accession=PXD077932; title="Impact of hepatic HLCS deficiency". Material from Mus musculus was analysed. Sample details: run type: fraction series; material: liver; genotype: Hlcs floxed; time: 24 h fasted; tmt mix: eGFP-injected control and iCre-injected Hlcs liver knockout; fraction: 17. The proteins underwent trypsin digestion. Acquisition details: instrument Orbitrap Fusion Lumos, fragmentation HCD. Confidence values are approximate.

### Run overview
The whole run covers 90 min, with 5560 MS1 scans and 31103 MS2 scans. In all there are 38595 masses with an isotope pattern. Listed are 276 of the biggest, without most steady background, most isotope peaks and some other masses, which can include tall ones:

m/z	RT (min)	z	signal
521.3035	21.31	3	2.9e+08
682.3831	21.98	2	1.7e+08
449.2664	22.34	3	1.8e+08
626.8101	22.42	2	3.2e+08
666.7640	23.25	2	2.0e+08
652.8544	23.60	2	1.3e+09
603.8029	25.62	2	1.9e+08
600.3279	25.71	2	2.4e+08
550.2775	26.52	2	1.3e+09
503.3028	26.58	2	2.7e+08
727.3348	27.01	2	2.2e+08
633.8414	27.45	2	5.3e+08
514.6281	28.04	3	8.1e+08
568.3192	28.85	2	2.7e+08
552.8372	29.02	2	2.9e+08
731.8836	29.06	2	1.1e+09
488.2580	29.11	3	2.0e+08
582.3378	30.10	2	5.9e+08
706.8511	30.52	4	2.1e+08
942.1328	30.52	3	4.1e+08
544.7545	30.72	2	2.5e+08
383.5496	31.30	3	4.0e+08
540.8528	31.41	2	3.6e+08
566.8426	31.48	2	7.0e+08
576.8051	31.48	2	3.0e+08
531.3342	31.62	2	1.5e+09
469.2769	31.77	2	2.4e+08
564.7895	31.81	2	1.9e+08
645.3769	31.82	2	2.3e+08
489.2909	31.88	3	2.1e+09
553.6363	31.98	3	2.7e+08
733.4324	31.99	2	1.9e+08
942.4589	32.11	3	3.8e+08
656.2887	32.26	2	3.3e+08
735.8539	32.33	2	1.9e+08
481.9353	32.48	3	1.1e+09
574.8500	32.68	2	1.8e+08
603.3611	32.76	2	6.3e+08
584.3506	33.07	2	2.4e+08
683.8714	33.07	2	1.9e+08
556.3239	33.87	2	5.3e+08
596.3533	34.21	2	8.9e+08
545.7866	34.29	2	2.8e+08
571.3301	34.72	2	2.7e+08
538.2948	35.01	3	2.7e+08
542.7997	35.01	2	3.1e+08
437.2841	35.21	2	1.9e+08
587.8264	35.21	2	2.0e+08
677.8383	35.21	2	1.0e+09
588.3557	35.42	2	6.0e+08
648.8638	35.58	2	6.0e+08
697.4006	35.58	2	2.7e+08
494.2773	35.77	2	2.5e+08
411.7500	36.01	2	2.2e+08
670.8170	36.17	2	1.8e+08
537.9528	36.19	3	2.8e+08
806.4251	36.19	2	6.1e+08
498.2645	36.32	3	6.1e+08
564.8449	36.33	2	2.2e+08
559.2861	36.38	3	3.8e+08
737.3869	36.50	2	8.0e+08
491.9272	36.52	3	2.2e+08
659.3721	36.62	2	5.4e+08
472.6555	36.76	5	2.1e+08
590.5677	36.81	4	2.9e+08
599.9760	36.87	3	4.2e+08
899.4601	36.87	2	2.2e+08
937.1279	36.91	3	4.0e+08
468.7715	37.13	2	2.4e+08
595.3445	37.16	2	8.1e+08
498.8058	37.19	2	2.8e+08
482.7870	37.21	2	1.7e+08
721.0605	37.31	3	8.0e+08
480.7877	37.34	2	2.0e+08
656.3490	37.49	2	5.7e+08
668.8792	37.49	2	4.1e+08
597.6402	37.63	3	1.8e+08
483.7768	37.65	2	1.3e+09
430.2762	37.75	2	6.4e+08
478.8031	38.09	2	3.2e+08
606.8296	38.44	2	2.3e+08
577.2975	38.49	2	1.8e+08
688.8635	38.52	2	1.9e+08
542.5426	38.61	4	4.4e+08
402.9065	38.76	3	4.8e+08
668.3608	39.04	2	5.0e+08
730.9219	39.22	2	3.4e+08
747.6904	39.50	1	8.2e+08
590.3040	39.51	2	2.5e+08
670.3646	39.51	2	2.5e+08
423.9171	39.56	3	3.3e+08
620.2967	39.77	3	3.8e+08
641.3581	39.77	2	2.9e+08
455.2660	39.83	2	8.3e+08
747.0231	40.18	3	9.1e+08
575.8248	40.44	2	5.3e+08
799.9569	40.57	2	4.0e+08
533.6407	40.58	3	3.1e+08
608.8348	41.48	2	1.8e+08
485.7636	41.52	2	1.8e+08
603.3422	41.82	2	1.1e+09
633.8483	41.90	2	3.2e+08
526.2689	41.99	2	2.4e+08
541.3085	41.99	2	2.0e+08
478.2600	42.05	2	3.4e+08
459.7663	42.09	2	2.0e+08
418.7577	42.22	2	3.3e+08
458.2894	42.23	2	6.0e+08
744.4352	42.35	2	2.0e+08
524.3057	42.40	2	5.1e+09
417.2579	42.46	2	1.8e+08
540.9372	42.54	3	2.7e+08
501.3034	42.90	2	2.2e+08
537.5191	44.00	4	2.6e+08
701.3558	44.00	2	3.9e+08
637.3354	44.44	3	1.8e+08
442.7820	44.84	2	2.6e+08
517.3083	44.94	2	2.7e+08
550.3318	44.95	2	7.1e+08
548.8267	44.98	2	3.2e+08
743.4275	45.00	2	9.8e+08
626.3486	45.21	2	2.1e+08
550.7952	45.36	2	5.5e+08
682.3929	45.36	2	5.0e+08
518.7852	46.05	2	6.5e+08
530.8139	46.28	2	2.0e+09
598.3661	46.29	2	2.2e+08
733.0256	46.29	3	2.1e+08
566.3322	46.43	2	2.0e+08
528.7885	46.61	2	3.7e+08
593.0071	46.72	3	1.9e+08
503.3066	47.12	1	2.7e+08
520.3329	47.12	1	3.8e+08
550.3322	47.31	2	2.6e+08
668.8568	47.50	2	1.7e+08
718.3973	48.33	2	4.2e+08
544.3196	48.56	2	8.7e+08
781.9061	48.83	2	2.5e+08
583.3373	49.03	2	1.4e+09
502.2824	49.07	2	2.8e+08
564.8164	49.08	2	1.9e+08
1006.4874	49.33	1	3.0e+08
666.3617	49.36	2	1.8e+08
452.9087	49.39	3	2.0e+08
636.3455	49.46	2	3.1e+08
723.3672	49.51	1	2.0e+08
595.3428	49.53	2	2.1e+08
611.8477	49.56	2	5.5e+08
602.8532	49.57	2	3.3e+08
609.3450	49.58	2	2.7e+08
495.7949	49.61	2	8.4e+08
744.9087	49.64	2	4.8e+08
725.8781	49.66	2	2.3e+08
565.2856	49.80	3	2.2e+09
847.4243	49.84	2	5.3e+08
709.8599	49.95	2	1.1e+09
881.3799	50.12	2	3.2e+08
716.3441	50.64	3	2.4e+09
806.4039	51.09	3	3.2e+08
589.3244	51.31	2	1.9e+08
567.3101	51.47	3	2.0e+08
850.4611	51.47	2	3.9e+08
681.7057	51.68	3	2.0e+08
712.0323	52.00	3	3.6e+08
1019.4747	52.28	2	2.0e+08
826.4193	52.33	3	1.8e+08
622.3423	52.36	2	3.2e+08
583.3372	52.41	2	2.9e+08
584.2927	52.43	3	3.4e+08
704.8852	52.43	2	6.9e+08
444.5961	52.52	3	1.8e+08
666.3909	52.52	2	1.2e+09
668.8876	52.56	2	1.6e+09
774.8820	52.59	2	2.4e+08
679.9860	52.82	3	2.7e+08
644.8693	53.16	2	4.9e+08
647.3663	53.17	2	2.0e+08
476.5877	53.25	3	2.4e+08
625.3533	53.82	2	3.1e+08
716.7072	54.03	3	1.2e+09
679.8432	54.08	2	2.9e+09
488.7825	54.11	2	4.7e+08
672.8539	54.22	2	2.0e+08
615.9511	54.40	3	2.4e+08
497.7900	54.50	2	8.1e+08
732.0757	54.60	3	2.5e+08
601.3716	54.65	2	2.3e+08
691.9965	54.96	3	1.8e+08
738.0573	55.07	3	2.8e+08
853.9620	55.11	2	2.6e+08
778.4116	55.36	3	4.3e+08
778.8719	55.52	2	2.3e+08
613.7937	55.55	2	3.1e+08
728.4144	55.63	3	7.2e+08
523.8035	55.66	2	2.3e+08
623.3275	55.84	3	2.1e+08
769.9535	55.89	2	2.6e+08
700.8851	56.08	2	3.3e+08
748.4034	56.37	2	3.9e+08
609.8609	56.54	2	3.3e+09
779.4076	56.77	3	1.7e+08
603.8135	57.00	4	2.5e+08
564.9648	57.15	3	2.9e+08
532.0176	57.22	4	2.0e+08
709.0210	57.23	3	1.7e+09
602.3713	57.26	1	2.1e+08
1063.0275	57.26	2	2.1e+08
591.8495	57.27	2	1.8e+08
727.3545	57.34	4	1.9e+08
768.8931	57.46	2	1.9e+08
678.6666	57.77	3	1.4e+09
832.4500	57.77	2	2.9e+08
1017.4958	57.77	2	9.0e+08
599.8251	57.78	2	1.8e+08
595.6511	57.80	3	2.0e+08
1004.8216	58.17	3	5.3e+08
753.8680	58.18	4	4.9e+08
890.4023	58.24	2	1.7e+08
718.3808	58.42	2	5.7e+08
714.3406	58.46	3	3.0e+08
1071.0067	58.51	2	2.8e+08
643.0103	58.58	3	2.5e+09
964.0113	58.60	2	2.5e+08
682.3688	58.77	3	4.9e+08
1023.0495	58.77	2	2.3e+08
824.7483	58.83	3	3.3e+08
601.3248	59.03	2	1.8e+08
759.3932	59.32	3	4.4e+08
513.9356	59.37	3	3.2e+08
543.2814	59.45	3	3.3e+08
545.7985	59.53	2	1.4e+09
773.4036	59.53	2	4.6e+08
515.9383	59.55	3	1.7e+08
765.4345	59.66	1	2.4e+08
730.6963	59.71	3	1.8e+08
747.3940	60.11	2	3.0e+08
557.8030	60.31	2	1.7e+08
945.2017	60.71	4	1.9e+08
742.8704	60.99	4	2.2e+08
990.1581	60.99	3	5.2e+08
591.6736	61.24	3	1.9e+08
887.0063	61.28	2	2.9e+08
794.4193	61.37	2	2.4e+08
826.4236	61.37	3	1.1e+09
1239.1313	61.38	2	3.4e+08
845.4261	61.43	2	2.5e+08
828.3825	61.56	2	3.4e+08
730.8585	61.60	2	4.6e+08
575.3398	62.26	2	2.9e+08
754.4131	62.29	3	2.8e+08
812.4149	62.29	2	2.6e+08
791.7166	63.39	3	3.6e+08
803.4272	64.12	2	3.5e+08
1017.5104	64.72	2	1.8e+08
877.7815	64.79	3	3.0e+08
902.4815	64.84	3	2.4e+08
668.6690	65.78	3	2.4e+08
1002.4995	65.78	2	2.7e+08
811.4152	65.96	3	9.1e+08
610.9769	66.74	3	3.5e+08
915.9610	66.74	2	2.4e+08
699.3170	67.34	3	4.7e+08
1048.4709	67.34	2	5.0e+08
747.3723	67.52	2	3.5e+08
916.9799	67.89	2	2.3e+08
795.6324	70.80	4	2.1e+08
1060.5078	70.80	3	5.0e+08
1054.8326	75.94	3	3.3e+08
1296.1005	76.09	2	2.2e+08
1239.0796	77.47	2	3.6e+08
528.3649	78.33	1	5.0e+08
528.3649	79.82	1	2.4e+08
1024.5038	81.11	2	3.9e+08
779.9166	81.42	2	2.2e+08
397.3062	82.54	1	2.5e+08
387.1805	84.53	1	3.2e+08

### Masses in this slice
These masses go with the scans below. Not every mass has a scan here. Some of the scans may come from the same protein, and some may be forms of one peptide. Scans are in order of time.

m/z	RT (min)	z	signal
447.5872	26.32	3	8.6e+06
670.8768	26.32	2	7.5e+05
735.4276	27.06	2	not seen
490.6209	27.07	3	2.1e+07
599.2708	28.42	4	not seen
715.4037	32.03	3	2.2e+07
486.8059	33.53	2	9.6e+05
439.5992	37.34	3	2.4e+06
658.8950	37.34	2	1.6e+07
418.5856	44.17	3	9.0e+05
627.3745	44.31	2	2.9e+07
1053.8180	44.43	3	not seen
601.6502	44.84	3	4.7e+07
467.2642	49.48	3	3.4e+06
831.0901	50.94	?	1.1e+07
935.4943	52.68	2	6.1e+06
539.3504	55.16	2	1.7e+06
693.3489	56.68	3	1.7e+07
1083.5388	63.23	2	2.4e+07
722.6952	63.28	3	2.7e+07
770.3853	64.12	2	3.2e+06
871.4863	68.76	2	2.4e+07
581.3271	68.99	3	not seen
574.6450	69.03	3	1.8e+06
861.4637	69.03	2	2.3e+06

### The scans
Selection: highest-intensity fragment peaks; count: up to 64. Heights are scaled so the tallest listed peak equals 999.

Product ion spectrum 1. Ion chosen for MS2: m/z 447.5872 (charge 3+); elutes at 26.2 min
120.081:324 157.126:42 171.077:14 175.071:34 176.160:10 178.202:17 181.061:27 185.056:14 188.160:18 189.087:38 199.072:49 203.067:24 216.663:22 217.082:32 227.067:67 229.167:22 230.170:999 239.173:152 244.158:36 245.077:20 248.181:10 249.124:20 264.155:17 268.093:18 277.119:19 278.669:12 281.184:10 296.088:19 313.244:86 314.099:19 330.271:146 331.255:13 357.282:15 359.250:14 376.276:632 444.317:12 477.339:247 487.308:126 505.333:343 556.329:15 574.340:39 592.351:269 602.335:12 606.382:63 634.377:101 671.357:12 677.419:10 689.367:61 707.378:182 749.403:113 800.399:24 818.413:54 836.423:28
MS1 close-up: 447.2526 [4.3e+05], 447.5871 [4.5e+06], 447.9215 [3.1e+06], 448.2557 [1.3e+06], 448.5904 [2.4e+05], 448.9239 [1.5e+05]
Matches:
* K(tmt)FEDSEK(tmt) (moderate)
* (tmt)-KFEDSEK(tmt) (very low)
Fragment assignments under the best match: [(120.081, "imm. F"), (175.071, "DS-28 internal"), (185.056, "DS-18 internal"), (189.087, "SE-28 internal"), (199.072, "SE-18 internal"), (203.067, "DS internal"), (217.082, "SE internal"), (227.067, "ED-18 internal"), (230.170, "cleaved tag"), (244.158, "y2-18(2+)"), (245.077, "ED internal"), (249.124, "FE-28 internal"), (277.119, "FE internal"), (330.271, "a1"), (359.250, "y1-17"), (376.276, "y1"), (477.339, "a2"), (487.308, "y2-18"), (505.333, "b2"), (574.340, "y3-18"), (592.351, "y3"), (606.382, "a3"), (634.377, "b3"), (689.367, "y4-18"), (707.378, "y4"), (749.403, "b4")]

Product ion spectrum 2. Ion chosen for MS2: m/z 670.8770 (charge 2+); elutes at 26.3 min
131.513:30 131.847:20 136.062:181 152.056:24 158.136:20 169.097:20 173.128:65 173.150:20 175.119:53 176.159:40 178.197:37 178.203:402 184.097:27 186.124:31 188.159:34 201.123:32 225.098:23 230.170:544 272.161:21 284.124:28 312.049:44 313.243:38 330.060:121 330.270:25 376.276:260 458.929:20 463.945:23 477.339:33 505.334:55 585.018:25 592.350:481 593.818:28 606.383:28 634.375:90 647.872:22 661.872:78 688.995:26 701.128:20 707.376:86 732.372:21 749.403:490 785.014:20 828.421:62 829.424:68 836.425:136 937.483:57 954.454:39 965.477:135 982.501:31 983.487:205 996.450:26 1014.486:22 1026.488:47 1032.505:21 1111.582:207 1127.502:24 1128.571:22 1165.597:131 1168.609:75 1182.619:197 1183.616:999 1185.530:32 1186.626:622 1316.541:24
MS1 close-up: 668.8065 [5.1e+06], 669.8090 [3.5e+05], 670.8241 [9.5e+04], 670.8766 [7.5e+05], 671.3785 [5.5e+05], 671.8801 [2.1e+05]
Matches:
* K(tmt)FEDSEK(tmt) (low)
* (tmt)-KFEDSEK(tmt) (very low)
Fragment assignments under the best match: [(230.170, "cleaved tag"), (330.270, "a1"), (376.276, "y1"), (477.339, "a2"), (505.334, "b2"), (592.350, "y3"), (606.383, "a3"), (634.375, "b3"), (661.872, "prec-18(2+)"), (707.376, "y4"), (732.372, "b4-17"), (749.403, "b4"), (937.483, "a6"), (965.477, "b6"), (983.487, "y6")]

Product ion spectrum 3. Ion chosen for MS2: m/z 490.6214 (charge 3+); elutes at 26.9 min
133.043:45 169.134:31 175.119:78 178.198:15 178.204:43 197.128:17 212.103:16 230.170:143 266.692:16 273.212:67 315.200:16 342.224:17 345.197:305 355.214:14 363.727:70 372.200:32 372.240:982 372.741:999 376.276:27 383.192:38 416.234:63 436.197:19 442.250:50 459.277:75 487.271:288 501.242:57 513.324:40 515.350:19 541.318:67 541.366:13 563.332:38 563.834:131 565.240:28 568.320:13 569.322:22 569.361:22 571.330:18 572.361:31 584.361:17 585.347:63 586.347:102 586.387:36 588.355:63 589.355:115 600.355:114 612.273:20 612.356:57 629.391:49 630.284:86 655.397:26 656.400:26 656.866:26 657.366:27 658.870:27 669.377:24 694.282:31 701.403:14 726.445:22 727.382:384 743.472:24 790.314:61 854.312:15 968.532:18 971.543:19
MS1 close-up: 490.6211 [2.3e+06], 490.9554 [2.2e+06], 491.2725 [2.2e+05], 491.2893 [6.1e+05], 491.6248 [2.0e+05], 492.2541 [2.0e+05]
Matches:
* (tmt)-DPVADPNK(tmt)R (very high)
Fragment assignments: [(169.134, "PV-28 internal"), (175.119, "y1"), (197.128, "PV internal"), (212.103, "PN internal"), (230.170, "cleaved tag"), (266.692, "y2(2+)"), (315.200, "y3-17(2+)"), (345.197, "b1"), (363.727, "y4-17(2+)"), (372.240, "y4(2+)"), (383.192, "PVAD internal"), (442.250, "b2"), (513.324, "a3"), (515.350, "y2-17"), (541.318, "b3"), (563.332, "y8(2+)"), (569.361, "PNK(tmt) internal"), (584.361, "a4"), (612.356, "b4"), (629.391, "y3-17"), (726.445, "y4-17"), (727.382, "b5"), (743.472, "y4")]

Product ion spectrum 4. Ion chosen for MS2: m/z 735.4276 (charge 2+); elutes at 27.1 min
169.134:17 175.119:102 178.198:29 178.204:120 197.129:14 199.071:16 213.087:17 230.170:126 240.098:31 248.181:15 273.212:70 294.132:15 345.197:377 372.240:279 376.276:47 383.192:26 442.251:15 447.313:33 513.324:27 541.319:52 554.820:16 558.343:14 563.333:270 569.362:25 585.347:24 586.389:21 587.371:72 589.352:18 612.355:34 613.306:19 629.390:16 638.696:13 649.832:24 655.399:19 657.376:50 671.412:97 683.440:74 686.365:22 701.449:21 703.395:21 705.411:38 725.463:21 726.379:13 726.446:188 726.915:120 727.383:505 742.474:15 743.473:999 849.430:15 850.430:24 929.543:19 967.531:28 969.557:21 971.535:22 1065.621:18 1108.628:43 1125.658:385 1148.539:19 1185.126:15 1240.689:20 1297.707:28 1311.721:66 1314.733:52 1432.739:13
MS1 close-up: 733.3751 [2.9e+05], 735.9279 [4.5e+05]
Same neutral mass as scan 3, at another charge and at about the same time. Shared peaks include scan 3's b2, b3, b4, b5, y1, y4, y4(2+) and y8(2+).
Matches:
* (tmt)-DPVADPNK(tmt)R (very high)
Fragment assignments: [(169.134, "PV-28 internal"), (175.119, "y1"), (197.129, "PV internal"), (213.087, "DP internal"), (230.170, "cleaved tag"), (345.197, "b1"), (372.240, "y4(2+)"), (383.192, "PVAD internal"), (442.251, "b2"), (513.324, "a3"), (541.319, "b3"), (554.820, "y8-17(2+)"), (563.333, "y8(2+)"), (569.362, "PNK(tmt) internal"), (612.355, "b4"), (629.390, "y3-17"), (725.463, "y4-18"), (726.446, "y4-17"), (726.915, "prec-17(2+)"), (727.383, "b5"), (743.473, "y4"), (929.543, "y6"), (1108.628, "y8-17"), (1125.658, "y8")]

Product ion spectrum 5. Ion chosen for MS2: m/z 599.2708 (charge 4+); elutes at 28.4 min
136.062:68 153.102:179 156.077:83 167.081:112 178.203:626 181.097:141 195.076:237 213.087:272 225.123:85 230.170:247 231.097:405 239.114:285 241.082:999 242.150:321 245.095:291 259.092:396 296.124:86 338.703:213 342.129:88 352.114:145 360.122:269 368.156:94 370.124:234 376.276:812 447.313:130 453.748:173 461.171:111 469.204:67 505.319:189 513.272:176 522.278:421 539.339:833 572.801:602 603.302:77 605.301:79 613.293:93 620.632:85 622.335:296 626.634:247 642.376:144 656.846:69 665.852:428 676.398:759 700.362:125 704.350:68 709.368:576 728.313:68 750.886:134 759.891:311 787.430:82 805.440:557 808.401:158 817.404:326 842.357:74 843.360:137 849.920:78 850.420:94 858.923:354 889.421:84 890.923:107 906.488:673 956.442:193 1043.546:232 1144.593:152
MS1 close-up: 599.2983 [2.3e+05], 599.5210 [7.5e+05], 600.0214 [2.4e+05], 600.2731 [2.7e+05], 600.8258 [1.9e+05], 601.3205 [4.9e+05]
Matches:
* EEEEPM(ox)DTSSVTHTEHYK(tmt) (very high)
Fragment assignments: [(230.170, "cleaved tag"), (231.097, "a2"), (239.114, "TH internal"), (241.082, "b2-18"), (245.095, "PM(ox) internal"), (259.092, "b2"), (338.703, "y3(2+)"), (360.122, "PM(ox)D internal"), (368.156, "HTE internal"), (370.124, "b3-18"), (376.276, "y1"), (453.748, "y5(2+)"), (461.171, "PM(ox)DT internal"), (469.204, "THTE internal"), (513.272, "y6-18(2+)"), (522.278, "y6(2+)"), (539.339, "y2"), (572.801, "y7(2+)"), (622.335, "y8(2+)"), (626.634, "y14(3+)"), (656.846, "y9-18(2+)"), (665.852, "y9(2+)"), (676.398, "y3"), (700.362, "y10-18(2+)"), (709.368, "y10(2+)"), (750.886, "y11-18(2+)"), (759.891, "y11(2+)"), (787.430, "y4-18"), (805.440, "y4"), (808.401, "y12-18(2+)"), (817.404, "y12(2+)"), (858.923, "y13-64(2+)"), (890.923, "y13(2+)"), (906.488, "y5"), (1043.546, "y6"), (1144.593, "y7")]

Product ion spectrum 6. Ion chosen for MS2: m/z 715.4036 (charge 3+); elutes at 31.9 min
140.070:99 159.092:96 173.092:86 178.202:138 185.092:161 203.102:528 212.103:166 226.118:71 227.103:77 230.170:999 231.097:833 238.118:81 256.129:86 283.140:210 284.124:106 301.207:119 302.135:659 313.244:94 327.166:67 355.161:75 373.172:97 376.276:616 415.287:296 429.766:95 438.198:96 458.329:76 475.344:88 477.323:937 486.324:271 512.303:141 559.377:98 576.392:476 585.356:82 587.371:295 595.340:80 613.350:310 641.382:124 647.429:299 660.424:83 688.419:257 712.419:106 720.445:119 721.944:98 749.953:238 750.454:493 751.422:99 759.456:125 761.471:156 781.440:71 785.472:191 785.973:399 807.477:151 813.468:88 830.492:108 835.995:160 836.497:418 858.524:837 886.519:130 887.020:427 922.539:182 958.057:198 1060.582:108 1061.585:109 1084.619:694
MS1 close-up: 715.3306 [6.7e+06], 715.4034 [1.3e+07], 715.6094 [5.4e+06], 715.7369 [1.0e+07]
Matches:
* TEAATTAGK(tmt)PEPNAVTK(tmt) (very high)
Fragment assignments: [(173.092, "AT internal"), (203.102, "a2"), (212.103, "PN internal"), (227.103, "PE internal"), (230.170, "cleaved tag"), (231.097, "b2"), (283.140, "PNA internal"), (284.124, "b3-18"), (302.135, "b3"), (355.161, "b4-18"), (373.172, "b4"), (376.276, "y1"), (415.287, "GK(tmt) internal"), (429.766, "y6(2+)"), (438.198, "PEPN internal"), (477.323, "y2"), (486.324, "AGK(tmt) internal"), (576.392, "y3"), (587.371, "TAGK(tmt) internal"), (641.382, "GK(tmt)PE internal"), (647.429, "y4"), (749.953, "y10(2+)"), (761.471, "y5"), (785.472, "y11(2+)"), (835.995, "y12(2+)"), (858.524, "y6"), (886.519, "y13(2+)"), (1060.582, "b9"), (1061.585, "b9+i"), (1084.619, "y8")]

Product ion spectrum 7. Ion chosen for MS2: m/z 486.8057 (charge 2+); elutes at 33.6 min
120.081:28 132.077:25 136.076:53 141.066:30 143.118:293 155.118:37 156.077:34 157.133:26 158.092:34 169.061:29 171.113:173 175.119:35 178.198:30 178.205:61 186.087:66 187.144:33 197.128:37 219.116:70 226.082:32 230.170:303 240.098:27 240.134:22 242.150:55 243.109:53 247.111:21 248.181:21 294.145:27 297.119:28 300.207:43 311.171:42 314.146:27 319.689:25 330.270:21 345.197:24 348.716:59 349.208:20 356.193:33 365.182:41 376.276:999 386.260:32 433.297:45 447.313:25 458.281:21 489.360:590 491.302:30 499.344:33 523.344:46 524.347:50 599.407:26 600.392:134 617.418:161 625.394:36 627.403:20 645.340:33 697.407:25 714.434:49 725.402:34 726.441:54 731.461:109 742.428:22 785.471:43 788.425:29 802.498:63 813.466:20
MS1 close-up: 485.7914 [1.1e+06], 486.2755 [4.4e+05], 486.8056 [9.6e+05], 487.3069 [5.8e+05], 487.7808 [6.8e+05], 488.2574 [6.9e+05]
Matches:
* GLANQLK(tmt) (very high)
Fragment assignments: [(143.118, "a2"), (158.092, "AN-28 internal"), (171.113, "b2"), (186.087, "AN internal"), (230.170, "cleaved tag"), (242.150, "b3"), (243.109, "NQ internal"), (314.146, "ANQ internal"), (356.193, "b4"), (376.276, "y1"), (489.360, "y2"), (599.407, "y3-18"), (600.392, "y3-17"), (617.418, "y3"), (714.434, "y4-17"), (731.461, "y4"), (785.471, "y5-17"), (802.498, "y5")]

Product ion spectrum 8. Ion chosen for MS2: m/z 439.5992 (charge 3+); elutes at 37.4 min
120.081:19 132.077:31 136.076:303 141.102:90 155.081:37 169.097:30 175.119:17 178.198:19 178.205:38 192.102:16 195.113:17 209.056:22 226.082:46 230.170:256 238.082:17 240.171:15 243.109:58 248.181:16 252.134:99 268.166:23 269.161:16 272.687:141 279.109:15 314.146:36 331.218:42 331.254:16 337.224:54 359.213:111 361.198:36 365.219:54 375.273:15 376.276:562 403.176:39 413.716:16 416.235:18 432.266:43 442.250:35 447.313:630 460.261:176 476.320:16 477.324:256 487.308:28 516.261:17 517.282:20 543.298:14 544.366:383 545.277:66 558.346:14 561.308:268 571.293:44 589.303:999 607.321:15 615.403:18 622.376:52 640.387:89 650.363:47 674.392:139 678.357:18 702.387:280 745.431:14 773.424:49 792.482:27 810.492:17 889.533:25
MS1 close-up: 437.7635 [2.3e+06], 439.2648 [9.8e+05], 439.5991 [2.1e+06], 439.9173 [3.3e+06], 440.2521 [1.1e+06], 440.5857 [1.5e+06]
Matches:
* (tmt)-ETELAPAK(tmt) (very high)
Fragment assignments: [(141.102, "AP-28 internal"), (169.097, "AP internal"), (230.170, "cleaved tag"), (272.687, "y3(2+)"), (331.218, "a1"), (359.213, "b1"), (376.276, "y1"), (432.266, "a2"), (442.250, "b2-18"), (447.313, "y2"), (460.261, "b2"), (544.366, "y3"), (561.308, "a3"), (571.293, "b3-18"), (589.303, "b3"), (615.403, "y4"), (674.392, "a4"), (702.387, "b4"), (745.431, "a5"), (773.424, "b5")]

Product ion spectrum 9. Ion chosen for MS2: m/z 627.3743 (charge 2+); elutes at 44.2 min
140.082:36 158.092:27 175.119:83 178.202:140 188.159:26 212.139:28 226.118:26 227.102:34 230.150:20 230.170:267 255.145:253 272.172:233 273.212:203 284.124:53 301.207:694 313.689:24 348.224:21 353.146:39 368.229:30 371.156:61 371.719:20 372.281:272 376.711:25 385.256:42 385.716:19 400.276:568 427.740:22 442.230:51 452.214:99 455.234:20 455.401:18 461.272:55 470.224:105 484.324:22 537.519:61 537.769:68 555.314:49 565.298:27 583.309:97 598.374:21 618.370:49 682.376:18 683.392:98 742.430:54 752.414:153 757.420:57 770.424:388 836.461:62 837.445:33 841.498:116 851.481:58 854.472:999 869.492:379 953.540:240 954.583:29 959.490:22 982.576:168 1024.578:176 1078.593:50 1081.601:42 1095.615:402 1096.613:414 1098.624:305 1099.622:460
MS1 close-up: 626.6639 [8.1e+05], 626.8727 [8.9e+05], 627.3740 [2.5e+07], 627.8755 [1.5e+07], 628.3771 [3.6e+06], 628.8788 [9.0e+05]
Matches:
* (tmt)-AVPEGSVIPR (very high)
Fragment assignments: [(158.092, "y1-17"), (175.119, "y1"), (227.102, "PE internal"), (230.170, "cleaved tag"), (255.145, "y2-17"), (272.172, "y2"), (273.212, "a1"), (284.124, "PEG internal"), (301.207, "b1"), (368.229, "y3-17"), (371.156, "PEGS internal"), (372.281, "a2"), (385.256, "y3"), (400.276, "b2"), (427.740, "y8(2+)"), (470.224, "PEGSV internal"), (484.324, "y4"), (583.309, "PEGSVI internal"), (618.370, "prec-18(2+)"), (683.392, "b5"), (742.430, "a6"), (752.414, "b6-18"), (757.420, "y7"), (770.424, "b6"), (836.461, "y8-18"), (837.445, "y8-17"), (841.498, "a7"), (851.481, "b7-18"), (854.472, "y8"), (869.492, "b7"), (953.540, "y9"), (954.583, "a8"), (982.576, "b8")]

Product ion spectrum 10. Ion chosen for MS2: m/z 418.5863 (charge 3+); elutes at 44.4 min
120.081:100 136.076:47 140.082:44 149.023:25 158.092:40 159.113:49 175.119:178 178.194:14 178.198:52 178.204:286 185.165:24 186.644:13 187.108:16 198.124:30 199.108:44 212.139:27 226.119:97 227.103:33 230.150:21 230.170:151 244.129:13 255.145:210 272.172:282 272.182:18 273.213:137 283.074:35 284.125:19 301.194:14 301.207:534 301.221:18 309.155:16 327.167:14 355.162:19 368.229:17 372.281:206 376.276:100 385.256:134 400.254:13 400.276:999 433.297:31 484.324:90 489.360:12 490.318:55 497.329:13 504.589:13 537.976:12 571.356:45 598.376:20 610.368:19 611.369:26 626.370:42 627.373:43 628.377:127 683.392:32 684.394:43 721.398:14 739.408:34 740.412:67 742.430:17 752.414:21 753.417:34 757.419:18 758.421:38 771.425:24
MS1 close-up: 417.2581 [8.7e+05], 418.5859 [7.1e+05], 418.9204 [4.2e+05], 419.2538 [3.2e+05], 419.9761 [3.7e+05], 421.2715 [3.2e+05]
The same neutral mass as scan 9, at another charge and at about the same time. Recurring here: scan 9's b1, b2, b5, y1, y2, y3, y4 and y7.
Matches:
* (tmt)-AVPEGSVIPR (very high)
Fragment assignments: [(158.092, "y1-17"), (159.113, "SV-28 internal"), (175.119, "y1"), (187.108, "SV internal"), (199.108, "PE-28 internal"), (226.119, "GSV-18 internal"), (227.103, "PE internal"), (230.170, "cleaved tag"), (244.129, "GSV internal"), (255.145, "y2-17"), (272.172, "y2"), (273.213, "a1"), (284.125, "PEG internal"), (301.207, "b1"), (368.229, "y3-17"), (372.281, "a2"), (385.256, "y3"), (400.276, "b2"), (484.324, "y4"), (497.329, "b3"), (571.356, "y5"), (598.376, "a4"), (610.368, "y6-18"), (626.370, "b4"), (627.373, "prec(2+)"), (628.377, "y6"), (683.392, "b5"), (739.408, "y7-18"), (752.414, "b6-18"), (757.419, "y7")]

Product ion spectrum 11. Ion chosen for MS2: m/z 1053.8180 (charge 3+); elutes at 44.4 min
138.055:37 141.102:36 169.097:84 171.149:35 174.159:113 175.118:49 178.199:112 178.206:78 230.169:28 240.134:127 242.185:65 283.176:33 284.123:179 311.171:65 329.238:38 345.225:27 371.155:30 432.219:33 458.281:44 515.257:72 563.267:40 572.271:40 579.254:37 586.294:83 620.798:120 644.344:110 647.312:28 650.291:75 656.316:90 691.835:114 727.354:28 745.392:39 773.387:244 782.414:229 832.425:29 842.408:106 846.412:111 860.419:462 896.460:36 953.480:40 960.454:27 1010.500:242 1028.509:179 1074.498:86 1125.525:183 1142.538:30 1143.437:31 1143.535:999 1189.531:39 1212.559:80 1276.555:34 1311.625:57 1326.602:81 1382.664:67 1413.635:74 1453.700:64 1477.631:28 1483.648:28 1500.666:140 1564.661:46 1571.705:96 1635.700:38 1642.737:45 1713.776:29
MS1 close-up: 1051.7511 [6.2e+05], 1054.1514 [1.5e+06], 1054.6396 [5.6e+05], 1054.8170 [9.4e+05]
Matches:
* (tmt)-VEGEESPADPAAAAASSNSDGGNPVAM(ox)QER (very high)
Fragment assignments: [(141.102, "PA-28 internal"), (169.097, "PA internal"), (175.118, "y1"), (230.169, "cleaved tag"), (240.134, "PAA internal"), (284.123, "PAD internal"), (311.171, "NPV internal"), (329.238, "b1"), (371.155, "SPAD internal"), (432.219, "y3"), (458.281, "b2"), (515.257, "y4-64"), (579.254, "y4"), (586.294, "y5-64"), (644.344, "b4"), (650.291, "y5"), (745.392, "a5"), (773.387, "b5"), (782.414, "y7-64"), (832.425, "a6"), (842.408, "b6-18"), (846.412, "y7"), (860.419, "b6"), (896.460, "y8-64"), (953.480, "y9-64"), (960.454, "y8"), (1010.500, "b8-18"), (1028.509, "b8"), (1074.498, "y10"), (1125.525, "b9-18"), (1143.535, "b9"), (1189.531, "y11"), (1212.559, "y12-64"), (1276.555, "y12"), (1311.625, "b11"), (1326.602, "y13-64"), (1382.664, "b12"), (1413.635, "y14-64"), (1453.700, "b13"), (1477.631, "y14"), (1500.666, "y15-64"), (1564.661, "y15"), (1571.705, "y16-64"), (1635.700, "y16"), (1642.737, "y17-64"), (1713.776, "y18-64")]

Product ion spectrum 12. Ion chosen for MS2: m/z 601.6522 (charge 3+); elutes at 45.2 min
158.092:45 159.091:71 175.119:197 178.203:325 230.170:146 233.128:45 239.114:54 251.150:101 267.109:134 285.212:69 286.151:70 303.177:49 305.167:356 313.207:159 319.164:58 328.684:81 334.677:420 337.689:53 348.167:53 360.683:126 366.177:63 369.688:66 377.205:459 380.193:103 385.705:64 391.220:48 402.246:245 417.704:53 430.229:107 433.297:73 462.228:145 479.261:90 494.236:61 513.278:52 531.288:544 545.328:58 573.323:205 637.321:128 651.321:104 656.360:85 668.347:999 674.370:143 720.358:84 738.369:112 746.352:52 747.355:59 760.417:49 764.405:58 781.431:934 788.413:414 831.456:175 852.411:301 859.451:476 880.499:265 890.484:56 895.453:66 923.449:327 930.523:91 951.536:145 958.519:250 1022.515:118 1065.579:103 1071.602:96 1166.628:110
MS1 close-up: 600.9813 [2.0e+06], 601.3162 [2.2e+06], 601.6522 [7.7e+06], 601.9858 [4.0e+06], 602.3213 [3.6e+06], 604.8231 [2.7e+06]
Matches:
* (tmt)-M(ox)PYTNAVIHEVQR (very high)
Fragment assignments: [(158.092, "y1-17"), (175.119, "y1"), (230.170, "cleaved tag"), (239.114, "HE-28 internal"), (251.150, "IH internal"), (267.109, "HE internal"), (286.151, "y2-17"), (303.177, "y2"), (334.677, "y5(2+)"), (348.167, "HEV-18 internal"), (366.177, "HEV internal"), (377.205, "b1"), (380.193, "IHE internal"), (391.220, "y6(2+)"), (402.246, "y3"), (479.261, "VIHE internal"), (494.236, "HEVQ internal"), (513.278, "y4-18"), (531.288, "y4"), (573.323, "b3-64"), (637.321, "b3"), (651.321, "y5-17"), (668.347, "y5"), (674.370, "b4-64"), (720.358, "b4-18"), (738.369, "b4"), (764.405, "y6-17"), (781.431, "y6"), (788.413, "b5-64"), (852.411, "b5"), (859.451, "b6-64"), (880.499, "y7"), (895.453, "a6"), (923.449, "b6"), (951.536, "y8"), (958.519, "b7-64"), (1022.515, "b7"), (1065.579, "y9"), (1071.602, "b8-64"), (1166.628, "y10")]

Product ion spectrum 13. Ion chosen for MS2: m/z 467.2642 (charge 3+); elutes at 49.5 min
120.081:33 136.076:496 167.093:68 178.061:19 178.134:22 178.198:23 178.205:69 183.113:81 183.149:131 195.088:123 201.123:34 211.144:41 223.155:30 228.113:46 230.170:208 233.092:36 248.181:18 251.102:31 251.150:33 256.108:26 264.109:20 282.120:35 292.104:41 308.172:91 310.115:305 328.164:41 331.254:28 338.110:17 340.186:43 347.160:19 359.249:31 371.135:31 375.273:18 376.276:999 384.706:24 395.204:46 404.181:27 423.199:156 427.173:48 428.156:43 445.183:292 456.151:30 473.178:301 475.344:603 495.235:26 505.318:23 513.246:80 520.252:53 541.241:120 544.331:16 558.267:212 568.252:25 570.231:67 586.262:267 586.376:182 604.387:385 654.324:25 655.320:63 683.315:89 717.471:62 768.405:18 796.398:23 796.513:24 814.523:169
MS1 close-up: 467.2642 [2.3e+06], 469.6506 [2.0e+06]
Matches:
* YDGHLPIEVK(tmt) (very high)
Fragment assignments: [(136.076, "imm. Y"), (167.093, "GH-28 internal"), (183.149, "LP-28 internal"), (195.088, "GH internal"), (211.144, "LP internal"), (223.155, "HL-28 internal"), (230.170, "cleaved tag"), (251.102, "a2"), (251.150, "HL internal"), (308.172, "GHL internal"), (310.115, "DGH internal"), (340.186, "PIE internal"), (359.249, "y1-17"), (376.276, "y1"), (423.199, "DGHL internal"), (445.183, "a4"), (473.178, "b4"), (475.344, "y2"), (558.267, "a5"), (568.252, "b5-18"), (586.262, "b5"), (586.376, "y3-18"), (604.387, "y3"), (655.320, "a6"), (683.315, "b6"), (717.471, "y4"), (768.405, "a7"), (796.398, "b7"), (796.513, "y5-18"), (814.523, "y5")]

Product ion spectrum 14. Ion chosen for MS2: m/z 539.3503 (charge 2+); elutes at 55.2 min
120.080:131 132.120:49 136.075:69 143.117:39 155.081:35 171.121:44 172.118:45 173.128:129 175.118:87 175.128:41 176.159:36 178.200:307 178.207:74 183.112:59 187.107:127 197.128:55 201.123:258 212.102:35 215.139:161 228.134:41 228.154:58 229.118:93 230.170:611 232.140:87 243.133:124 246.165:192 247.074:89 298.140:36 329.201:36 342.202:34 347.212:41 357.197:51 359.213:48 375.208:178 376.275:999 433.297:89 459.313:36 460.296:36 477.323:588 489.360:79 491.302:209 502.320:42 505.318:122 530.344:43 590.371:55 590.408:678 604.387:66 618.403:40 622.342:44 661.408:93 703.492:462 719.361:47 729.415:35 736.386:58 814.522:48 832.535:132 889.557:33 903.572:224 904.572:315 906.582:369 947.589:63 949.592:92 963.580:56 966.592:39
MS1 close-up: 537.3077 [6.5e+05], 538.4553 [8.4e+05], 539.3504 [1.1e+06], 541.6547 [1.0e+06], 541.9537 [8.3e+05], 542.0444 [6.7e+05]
Matches: unidentified

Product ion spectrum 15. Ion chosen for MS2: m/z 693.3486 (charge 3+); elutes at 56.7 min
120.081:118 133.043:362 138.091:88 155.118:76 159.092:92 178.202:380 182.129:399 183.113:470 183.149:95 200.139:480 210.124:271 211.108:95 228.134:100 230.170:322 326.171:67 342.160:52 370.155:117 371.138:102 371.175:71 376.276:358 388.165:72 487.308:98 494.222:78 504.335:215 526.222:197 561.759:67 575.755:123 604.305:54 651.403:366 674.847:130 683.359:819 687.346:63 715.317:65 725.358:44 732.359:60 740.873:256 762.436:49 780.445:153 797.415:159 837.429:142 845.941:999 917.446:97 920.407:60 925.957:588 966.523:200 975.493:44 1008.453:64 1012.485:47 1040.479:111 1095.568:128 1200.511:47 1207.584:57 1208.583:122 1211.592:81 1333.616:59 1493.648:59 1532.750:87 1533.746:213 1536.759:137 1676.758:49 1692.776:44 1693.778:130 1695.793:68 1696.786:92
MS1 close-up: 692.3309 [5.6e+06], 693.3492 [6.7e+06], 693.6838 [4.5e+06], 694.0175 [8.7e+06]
Matches:
* QVC(cam)PLDNREWEFQK(tmt) (very high)
Fragment assignments: [(120.081, "imm. F"), (133.043, "imm. C(cam)"), (159.092, "imm. W"), (200.139, "a2"), (210.124, "b2-18"), (211.108, "b2-17"), (228.134, "b2"), (230.170, "cleaved tag"), (326.171, "PLD internal"), (370.155, "b3-18"), (371.138, "b3-17"), (371.175, "C(cam)PL internal"), (376.276, "y1"), (388.165, "b3"), (487.308, "y2-17"), (504.335, "y2"), (651.403, "y3"), (674.847, "y8-17(2+)"), (683.359, "y8(2+)"), (687.346, "prec-18(3+)"), (725.358, "PLDNRE internal"), (732.359, "y9-17(2+)"), (740.873, "y9(2+)"), (762.436, "y4-18"), (780.445, "y4"), (797.415, "y10(2+)"), (837.429, "y11-17(2+)"), (845.941, "y11(2+)"), (917.446, "y12-17(2+)"), (925.957, "y12(2+)"), (966.523, "y5"), (975.493, "y13(2+)"), (1095.568, "y6")]

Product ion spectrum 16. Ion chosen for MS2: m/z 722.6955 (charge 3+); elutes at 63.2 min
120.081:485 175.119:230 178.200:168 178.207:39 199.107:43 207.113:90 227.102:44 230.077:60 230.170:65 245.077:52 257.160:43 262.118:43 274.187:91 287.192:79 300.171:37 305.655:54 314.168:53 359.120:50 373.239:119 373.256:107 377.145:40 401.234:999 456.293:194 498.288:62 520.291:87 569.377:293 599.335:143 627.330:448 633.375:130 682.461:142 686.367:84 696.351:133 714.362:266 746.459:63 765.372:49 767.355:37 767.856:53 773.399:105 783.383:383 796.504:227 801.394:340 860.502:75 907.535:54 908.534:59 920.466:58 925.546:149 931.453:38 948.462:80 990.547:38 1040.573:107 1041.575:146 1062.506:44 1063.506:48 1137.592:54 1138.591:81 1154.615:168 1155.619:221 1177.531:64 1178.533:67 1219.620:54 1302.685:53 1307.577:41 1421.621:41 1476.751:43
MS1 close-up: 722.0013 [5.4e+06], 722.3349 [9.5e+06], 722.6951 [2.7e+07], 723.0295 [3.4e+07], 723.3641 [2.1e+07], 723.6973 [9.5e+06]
Matches:
* (tmt)-GNPESSFNDENLLM(ox)VVR (very high)
Fragment assignments: [(120.081, "imm. F"), (175.119, "y1"), (199.107, "PE-28 internal"), (227.102, "PE internal"), (230.077, "ND internal"), (230.170, "cleaved tag"), (245.077, "DE internal"), (257.160, "y2-17"), (262.118, "FN internal"), (274.187, "y2"), (287.192, "b1"), (359.120, "NDE internal"), (373.239, "a2"), (373.256, "y3"), (377.145, "FND internal"), (401.234, "b2"), (456.293, "y4-64"), (498.288, "b3"), (520.291, "y4"), (569.377, "y5-64"), (599.335, "a4"), (627.330, "b4"), (633.375, "y5"), (682.461, "y6-64"), (686.367, "a5"), (696.351, "b5-18"), (714.362, "b5"), (746.459, "y6"), (773.399, "a6"), (783.383, "b6-18"), (796.504, "y7-64"), (801.394, "b6"), (860.502, "y7"), (920.466, "a7"), (925.546, "y8-64"), (948.462, "b7"), (1040.573, "y9-64"), (1062.506, "b8"), (1063.506, "b8+i"), (1154.615, "y10-64"), (1155.619, "y10-64+i"), (1177.531, "b9"), (1178.533, "b9+i")]

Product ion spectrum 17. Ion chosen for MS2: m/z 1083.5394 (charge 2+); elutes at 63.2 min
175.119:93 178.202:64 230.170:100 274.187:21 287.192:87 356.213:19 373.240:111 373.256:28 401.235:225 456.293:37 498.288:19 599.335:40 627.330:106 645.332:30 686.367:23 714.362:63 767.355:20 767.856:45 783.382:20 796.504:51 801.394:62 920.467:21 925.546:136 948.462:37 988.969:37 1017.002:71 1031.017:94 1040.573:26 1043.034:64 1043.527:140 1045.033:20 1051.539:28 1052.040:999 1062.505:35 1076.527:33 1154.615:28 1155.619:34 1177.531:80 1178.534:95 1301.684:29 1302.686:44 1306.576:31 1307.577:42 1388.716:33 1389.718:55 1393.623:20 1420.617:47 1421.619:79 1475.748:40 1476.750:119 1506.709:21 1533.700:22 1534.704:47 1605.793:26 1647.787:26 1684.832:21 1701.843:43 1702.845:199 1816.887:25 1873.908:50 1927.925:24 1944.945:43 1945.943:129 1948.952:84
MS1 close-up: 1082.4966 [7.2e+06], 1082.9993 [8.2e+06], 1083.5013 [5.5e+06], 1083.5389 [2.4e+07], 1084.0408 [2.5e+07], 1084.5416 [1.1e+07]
The same neutral mass as scan 16, in a different charge state and at about the same time. Recurring here: that scan's b5, b6, b7, b8, b9, y1, y2 and y3.
Matches:
* (tmt)-GNPESSFNDENLLM(ox)VVR (very high)
Fragment assignments: [(175.119, "y1"), (230.170, "cleaved tag"), (274.187, "y2"), (287.192, "b1"), (373.240, "a2"), (373.256, "y3"), (401.235, "b2"), (456.293, "y4-64"), (498.288, "b3"), (599.335, "a4"), (627.330, "b4"), (686.367, "a5"), (714.362, "b5"), (783.382, "b6-18"), (796.504, "y7-64"), (801.394, "b6"), (920.467, "a7"), (925.546, "y8-64"), (948.462, "b7"), (1040.573, "y9-64"), (1051.539, "prec-64(2+)"), (1062.505, "b8"), (1154.615, "y10-64"), (1155.619, "y10-64+i"), (1177.531, "b9"), (1178.534, "b9+i"), (1301.684, "y11-64"), (1302.686, "y11-64+i"), (1306.576, "b10"), (1307.577, "b10+i"), (1388.716, "y12-64"), (1389.718, "y12-64+i"), (1420.617, "b11"), (1421.619, "b11+i"), (1475.748, "y13-64"), (1533.700, "b12"), (1701.843, "y15-64")]

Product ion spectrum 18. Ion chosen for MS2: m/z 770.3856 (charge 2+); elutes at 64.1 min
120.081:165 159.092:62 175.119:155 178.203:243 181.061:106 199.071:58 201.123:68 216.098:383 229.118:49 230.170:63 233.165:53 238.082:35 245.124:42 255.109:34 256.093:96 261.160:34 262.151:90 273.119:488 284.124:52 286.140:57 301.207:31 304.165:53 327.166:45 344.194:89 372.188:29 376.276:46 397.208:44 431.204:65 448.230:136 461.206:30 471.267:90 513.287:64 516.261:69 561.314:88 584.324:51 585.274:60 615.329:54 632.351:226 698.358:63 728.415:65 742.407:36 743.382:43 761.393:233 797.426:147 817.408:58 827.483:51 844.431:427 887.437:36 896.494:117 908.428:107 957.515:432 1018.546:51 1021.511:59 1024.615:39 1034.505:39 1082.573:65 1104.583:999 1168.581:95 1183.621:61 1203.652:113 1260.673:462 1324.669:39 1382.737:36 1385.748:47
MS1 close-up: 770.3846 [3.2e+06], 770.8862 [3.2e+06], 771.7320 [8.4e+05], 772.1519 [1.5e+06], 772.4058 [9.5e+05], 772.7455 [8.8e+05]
Matches:
* SQGVFLM(ox)EAIWSR (very high)
Fragment assignments: [(120.081, "imm. F"), (159.092, "imm. W"), (175.119, "y1"), (199.071, "b2-17"), (216.098, "b2"), (245.124, "a3"), (255.109, "b3-18"), (256.093, "b3-17"), (262.151, "y2"), (273.119, "b3"), (304.165, "GVF internal"), (344.194, "a4"), (372.188, "b4"), (431.204, "y3-17"), (448.230, "y3"), (461.206, "LM(ox)EA internal"), (561.314, "y4"), (615.329, "y5-17"), (743.382, "y6-18"), (761.393, "y6"), (844.431, "y7-64"), (957.515, "y8-64"), (1021.511, "y8"), (1104.583, "y9-64"), (1168.581, "y9"), (1203.652, "y10-64"), (1260.673, "y11-64"), (1324.669, "y11")]

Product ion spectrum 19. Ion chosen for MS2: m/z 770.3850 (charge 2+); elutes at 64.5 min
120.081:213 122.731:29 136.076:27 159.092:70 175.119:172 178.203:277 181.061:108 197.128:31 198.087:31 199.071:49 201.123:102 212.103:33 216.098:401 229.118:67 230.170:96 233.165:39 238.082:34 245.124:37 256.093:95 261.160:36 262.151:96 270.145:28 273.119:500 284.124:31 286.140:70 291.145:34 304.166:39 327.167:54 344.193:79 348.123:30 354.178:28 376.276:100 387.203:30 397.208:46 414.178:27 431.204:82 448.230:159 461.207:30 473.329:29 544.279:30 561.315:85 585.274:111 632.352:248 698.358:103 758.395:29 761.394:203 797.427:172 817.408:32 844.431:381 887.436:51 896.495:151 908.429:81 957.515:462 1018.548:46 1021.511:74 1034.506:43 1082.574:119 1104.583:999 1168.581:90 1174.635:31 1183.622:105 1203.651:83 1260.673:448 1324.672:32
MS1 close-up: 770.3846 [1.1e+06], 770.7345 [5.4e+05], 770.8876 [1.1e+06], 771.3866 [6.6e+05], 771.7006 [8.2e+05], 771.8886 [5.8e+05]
Same precursor as scan 18 and at about the same time. Recurring here: scan 18's y1, y2, y3, y4, y6, y8, y9 and y11.
Matches:
* SQGVFLM(ox)EAIWSR (very high)
Fragment assignments: [(120.081, "imm. F"), (159.092, "imm. W"), (175.119, "y1"), (198.087, "b2-18"), (199.071, "b2-17"), (216.098, "b2"), (245.124, "a3"), (256.093, "b3-17"), (262.151, "y2"), (273.119, "b3"), (304.166, "GVF internal"), (348.123, "M(ox)EA internal"), (354.178, "b4-18"), (387.203, "IWS internal"), (431.204, "y3-17"), (448.230, "y3"), (461.207, "LM(ox)EA internal"), (561.315, "y4"), (761.394, "y6"), (844.431, "y7-64"), (957.515, "y8-64"), (1021.511, "y8"), (1104.583, "y9-64"), (1168.581, "y9"), (1203.651, "y10-64"), (1260.673, "y11-64"), (1324.672, "y11")]

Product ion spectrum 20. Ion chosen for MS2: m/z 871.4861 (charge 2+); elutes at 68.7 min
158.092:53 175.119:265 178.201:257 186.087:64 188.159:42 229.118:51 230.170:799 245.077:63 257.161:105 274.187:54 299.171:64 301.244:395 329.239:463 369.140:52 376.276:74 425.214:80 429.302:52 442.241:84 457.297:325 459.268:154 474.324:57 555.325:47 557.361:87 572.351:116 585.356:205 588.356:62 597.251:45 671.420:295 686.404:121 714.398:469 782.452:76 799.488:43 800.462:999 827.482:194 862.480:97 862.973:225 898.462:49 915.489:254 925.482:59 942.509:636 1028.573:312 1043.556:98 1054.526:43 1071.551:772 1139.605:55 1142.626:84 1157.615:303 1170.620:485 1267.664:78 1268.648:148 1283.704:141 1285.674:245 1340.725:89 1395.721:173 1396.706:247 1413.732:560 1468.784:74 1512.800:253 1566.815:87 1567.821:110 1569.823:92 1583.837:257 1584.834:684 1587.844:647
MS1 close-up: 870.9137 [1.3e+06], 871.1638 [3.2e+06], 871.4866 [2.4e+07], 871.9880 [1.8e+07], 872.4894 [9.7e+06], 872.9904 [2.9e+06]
Matches:
* (tmt)-VQQEIDEVIGQVR (very high)
Fragment assignments: [(158.092, "y1-17"), (175.119, "y1"), (186.087, "GQ internal"), (229.118, "ID internal"), (230.170, "cleaved tag"), (245.077, "DE internal"), (257.161, "y2-17"), (274.187, "y2"), (299.171, "IGQ internal"), (301.244, "a1"), (329.239, "b1"), (429.302, "a2"), (442.241, "y4-17"), (457.297, "b2"), (459.268, "y4"), (555.325, "y5-17"), (557.361, "a3"), (572.351, "y5"), (585.356, "b3"), (671.420, "y6"), (686.404, "a4"), (714.398, "b4"), (782.452, "y7-18"), (799.488, "a5"), (800.462, "y7"), (827.482, "b5"), (862.480, "prec-18(2+)"), (862.973, "prec-17(2+)"), (898.462, "y8-17"), (915.489, "y8"), (925.482, "b6-17"), (942.509, "b6"), (1028.573, "y9"), (1043.556, "a7"), (1054.526, "b7-17"), (1071.551, "b7"), (1139.605, "y10-18"), (1142.626, "a8"), (1157.615, "y10"), (1170.620, "b8"), (1267.664, "y11-18"), (1268.648, "y11-17"), (1283.704, "b9"), (1285.674, "y11"), (1340.725, "b10"), (1395.721, "y12-18"), (1396.706, "y12-17"), (1413.732, "y12"), (1468.784, "b11")]

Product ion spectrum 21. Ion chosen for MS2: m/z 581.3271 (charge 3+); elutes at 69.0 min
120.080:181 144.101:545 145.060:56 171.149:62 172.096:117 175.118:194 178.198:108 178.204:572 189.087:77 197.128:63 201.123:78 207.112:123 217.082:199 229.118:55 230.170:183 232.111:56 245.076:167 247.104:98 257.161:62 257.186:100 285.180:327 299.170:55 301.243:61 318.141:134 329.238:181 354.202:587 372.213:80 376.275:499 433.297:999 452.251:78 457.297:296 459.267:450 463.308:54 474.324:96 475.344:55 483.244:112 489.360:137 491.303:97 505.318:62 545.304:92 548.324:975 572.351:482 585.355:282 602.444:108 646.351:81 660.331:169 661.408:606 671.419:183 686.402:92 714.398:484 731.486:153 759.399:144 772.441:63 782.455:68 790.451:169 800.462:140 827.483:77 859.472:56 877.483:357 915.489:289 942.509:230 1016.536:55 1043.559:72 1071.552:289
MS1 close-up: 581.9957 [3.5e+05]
Same neutral mass as scan 20, at another charge and at about the same time. Recurring here: that scan's b6, b7, y1, y4, y5, y6, y7 and y8.
Matches:
* (tmt)-VQQEIDEVIGQVR (very high)
Fragment assignments: [(175.118, "y1"), (230.170, "cleaved tag"), (257.161, "y2-17"), (299.170, "IGQ internal"), (301.243, "a1"), (329.238, "b1"), (457.297, "b2"), (459.267, "y4"), (572.351, "y5"), (585.355, "b3"), (671.419, "y6"), (686.402, "a4"), (714.398, "b4"), (782.455, "y7-18"), (800.462, "y7"), (827.483, "b5"), (915.489, "y8"), (942.509, "b6"), (1043.559, "a7"), (1071.552, "b7")]

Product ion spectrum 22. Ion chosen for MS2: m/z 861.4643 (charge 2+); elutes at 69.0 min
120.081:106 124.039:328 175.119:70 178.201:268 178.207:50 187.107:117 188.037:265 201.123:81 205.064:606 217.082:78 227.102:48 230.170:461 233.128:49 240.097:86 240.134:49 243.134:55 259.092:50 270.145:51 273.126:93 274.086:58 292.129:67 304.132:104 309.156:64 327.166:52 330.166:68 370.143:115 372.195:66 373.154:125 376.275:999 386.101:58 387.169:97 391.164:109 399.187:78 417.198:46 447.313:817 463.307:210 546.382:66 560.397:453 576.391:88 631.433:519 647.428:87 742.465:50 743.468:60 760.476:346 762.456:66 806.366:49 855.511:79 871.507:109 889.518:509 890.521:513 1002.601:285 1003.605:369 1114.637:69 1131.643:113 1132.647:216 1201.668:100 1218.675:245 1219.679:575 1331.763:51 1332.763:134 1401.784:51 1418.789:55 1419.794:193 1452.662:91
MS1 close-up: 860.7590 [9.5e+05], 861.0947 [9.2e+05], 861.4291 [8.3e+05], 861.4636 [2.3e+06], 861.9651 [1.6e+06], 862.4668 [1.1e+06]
Matches:
* GM(ox)VSLSEIEEALAK(tmt) (very high)
Fragment assignments: [(187.107, "VS internal"), (201.123, "SL internal"), (205.064, "b2"), (217.082, "SE internal"), (230.170, "cleaved tag"), (240.134, "b3-64"), (243.134, "EI internal"), (259.092, "EE internal"), (304.132, "b3"), (327.166, "b4-64"), (330.166, "LSE internal"), (373.154, "b4-18"), (376.275, "y1"), (391.164, "b4"), (417.198, "SLSE internal"), (447.313, "y2"), (560.397, "y3"), (631.433, "y4"), (742.465, "y5-18"), (760.476, "y5"), (871.507, "y6-18"), (889.518, "y6"), (890.521, "y6+i"), (1002.601, "y7"), (1131.643, "y8"), (1218.675, "y9"), (1331.763, "y10"), (1418.789, "y11")]

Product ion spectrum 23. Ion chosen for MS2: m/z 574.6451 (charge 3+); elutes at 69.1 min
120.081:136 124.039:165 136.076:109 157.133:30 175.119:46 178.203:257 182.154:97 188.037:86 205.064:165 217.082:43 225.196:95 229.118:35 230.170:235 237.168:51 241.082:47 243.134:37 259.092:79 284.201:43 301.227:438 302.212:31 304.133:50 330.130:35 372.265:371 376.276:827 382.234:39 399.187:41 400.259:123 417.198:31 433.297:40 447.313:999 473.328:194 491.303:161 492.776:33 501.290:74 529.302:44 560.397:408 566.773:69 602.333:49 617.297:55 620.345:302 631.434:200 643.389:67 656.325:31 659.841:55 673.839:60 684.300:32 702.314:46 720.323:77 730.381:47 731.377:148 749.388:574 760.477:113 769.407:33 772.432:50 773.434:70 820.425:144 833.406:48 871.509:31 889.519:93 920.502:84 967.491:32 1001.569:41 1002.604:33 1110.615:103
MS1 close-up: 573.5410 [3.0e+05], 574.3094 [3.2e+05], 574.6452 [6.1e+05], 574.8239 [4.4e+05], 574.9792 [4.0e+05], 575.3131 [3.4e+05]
Same neutral mass as scan 22, at another charge and at about the same time. Recurring here: scan 22's b3, y1, y2, y3, y4, y5, y6 and y7.
Matches:
* GM(ox)VSLSEIEEALAK(tmt) (very high)
Fragment assignments: [(205.064, "b2"), (230.170, "cleaved tag"), (304.133, "b3"), (330.130, "EEA internal"), (376.276, "y1"), (417.198, "SLSE internal"), (447.313, "y2"), (560.397, "y3"), (631.434, "y4"), (656.325, "b7-64"), (702.314, "b7-18"), (720.323, "b7"), (760.477, "y5"), (769.407, "b8-64"), (833.406, "b8"), (871.509, "y6-18"), (889.519, "y6"), (1002.604, "y7")]

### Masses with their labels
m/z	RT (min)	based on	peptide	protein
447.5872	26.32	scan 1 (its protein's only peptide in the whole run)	K(tmt)FEDSEK(tmt) (site uncertain)	Srpra (rests on one peptide)
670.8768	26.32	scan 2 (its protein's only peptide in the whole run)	K(tmt)FEDSEK(tmt) (only a guess)	Srpra, if the peptide is right (rests on one peptide)
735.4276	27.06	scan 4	(tmt)-DPVADPNK(tmt)R	Nampt
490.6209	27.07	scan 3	(tmt)-DPVADPNK(tmt)R	Nampt
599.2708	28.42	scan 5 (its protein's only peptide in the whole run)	EEEEPM(ox)DTSSVTHTEHYK(tmt)	Hnrnpr (rests on one peptide)
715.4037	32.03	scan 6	TEAATTAGK(tmt)PEPNAVTK(tmt)	Map4
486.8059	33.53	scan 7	GLANQLK(tmt)	Gcn1
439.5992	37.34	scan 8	(tmt)-ETELAPAK(tmt)	Map4
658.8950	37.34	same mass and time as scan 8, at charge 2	(tmt)-ETELAPAK(tmt)	Map4
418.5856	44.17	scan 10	(tmt)-AVPEGSVIPR	Nampt
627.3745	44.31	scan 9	(tmt)-AVPEGSVIPR	Nampt
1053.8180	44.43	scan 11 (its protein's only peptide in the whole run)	(tmt)-VEGEESPADPAAAAASSNSDGGNPVAM(ox)QER	Ppm1b (rests on one peptide)
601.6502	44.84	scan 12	(tmt)-M(ox)PYTNAVIHEVQR	Cyp2d9 (or a close relative)
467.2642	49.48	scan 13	YDGHLPIEVK(tmt)	Nampt
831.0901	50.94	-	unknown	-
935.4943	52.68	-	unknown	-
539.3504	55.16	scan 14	unknown	-
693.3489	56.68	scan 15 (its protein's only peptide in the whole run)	QVC(cam)PLDNREWEFQK(tmt)	Rbx1 (rests on one peptide)
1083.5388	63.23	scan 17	(tmt)-GNPESSFNDENLLM(ox)VVR	Cyp2d9
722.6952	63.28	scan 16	(tmt)-GNPESSFNDENLLM(ox)VVR	Cyp2d9
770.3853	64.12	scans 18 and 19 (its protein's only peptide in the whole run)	SQGVFLM(ox)EAIWSR	Dhdh (rests on one peptide)
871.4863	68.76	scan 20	(tmt)-VQQEIDEVIGQVR	Cyp2d9
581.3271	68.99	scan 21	(tmt)-VQQEIDEVIGQVR	Cyp2d9
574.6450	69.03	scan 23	GM(ox)VSLSEIEEALAK(tmt)	Map4
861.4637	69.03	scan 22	GM(ox)VSLSEIEEALAK(tmt)	Map4

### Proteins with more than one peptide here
- Scans 3, 4, 9, 10 and 13: 3 peptides of Nicotinamide phosphoribosyltransferase (Nampt, Q99KQ4). These scans cover residues 108-127 and 416-424 of its 491 residues.
- Scans 6, 8, 22 and 23: 3 peptides of Microtubule-associated protein 4 (Map4, P27546). These scans cover residues 370-391 and 933-949 of its 1125 residues.
- Scans 12, 16, 17, 20 and 21: 3 peptides of Cytochrome P450 2D9 (Cyp2d9, P11714). These scans cover residues 287-303, 334-346 and 356-368 of its 504 residues. 1 of the peptides could also come from a close relative.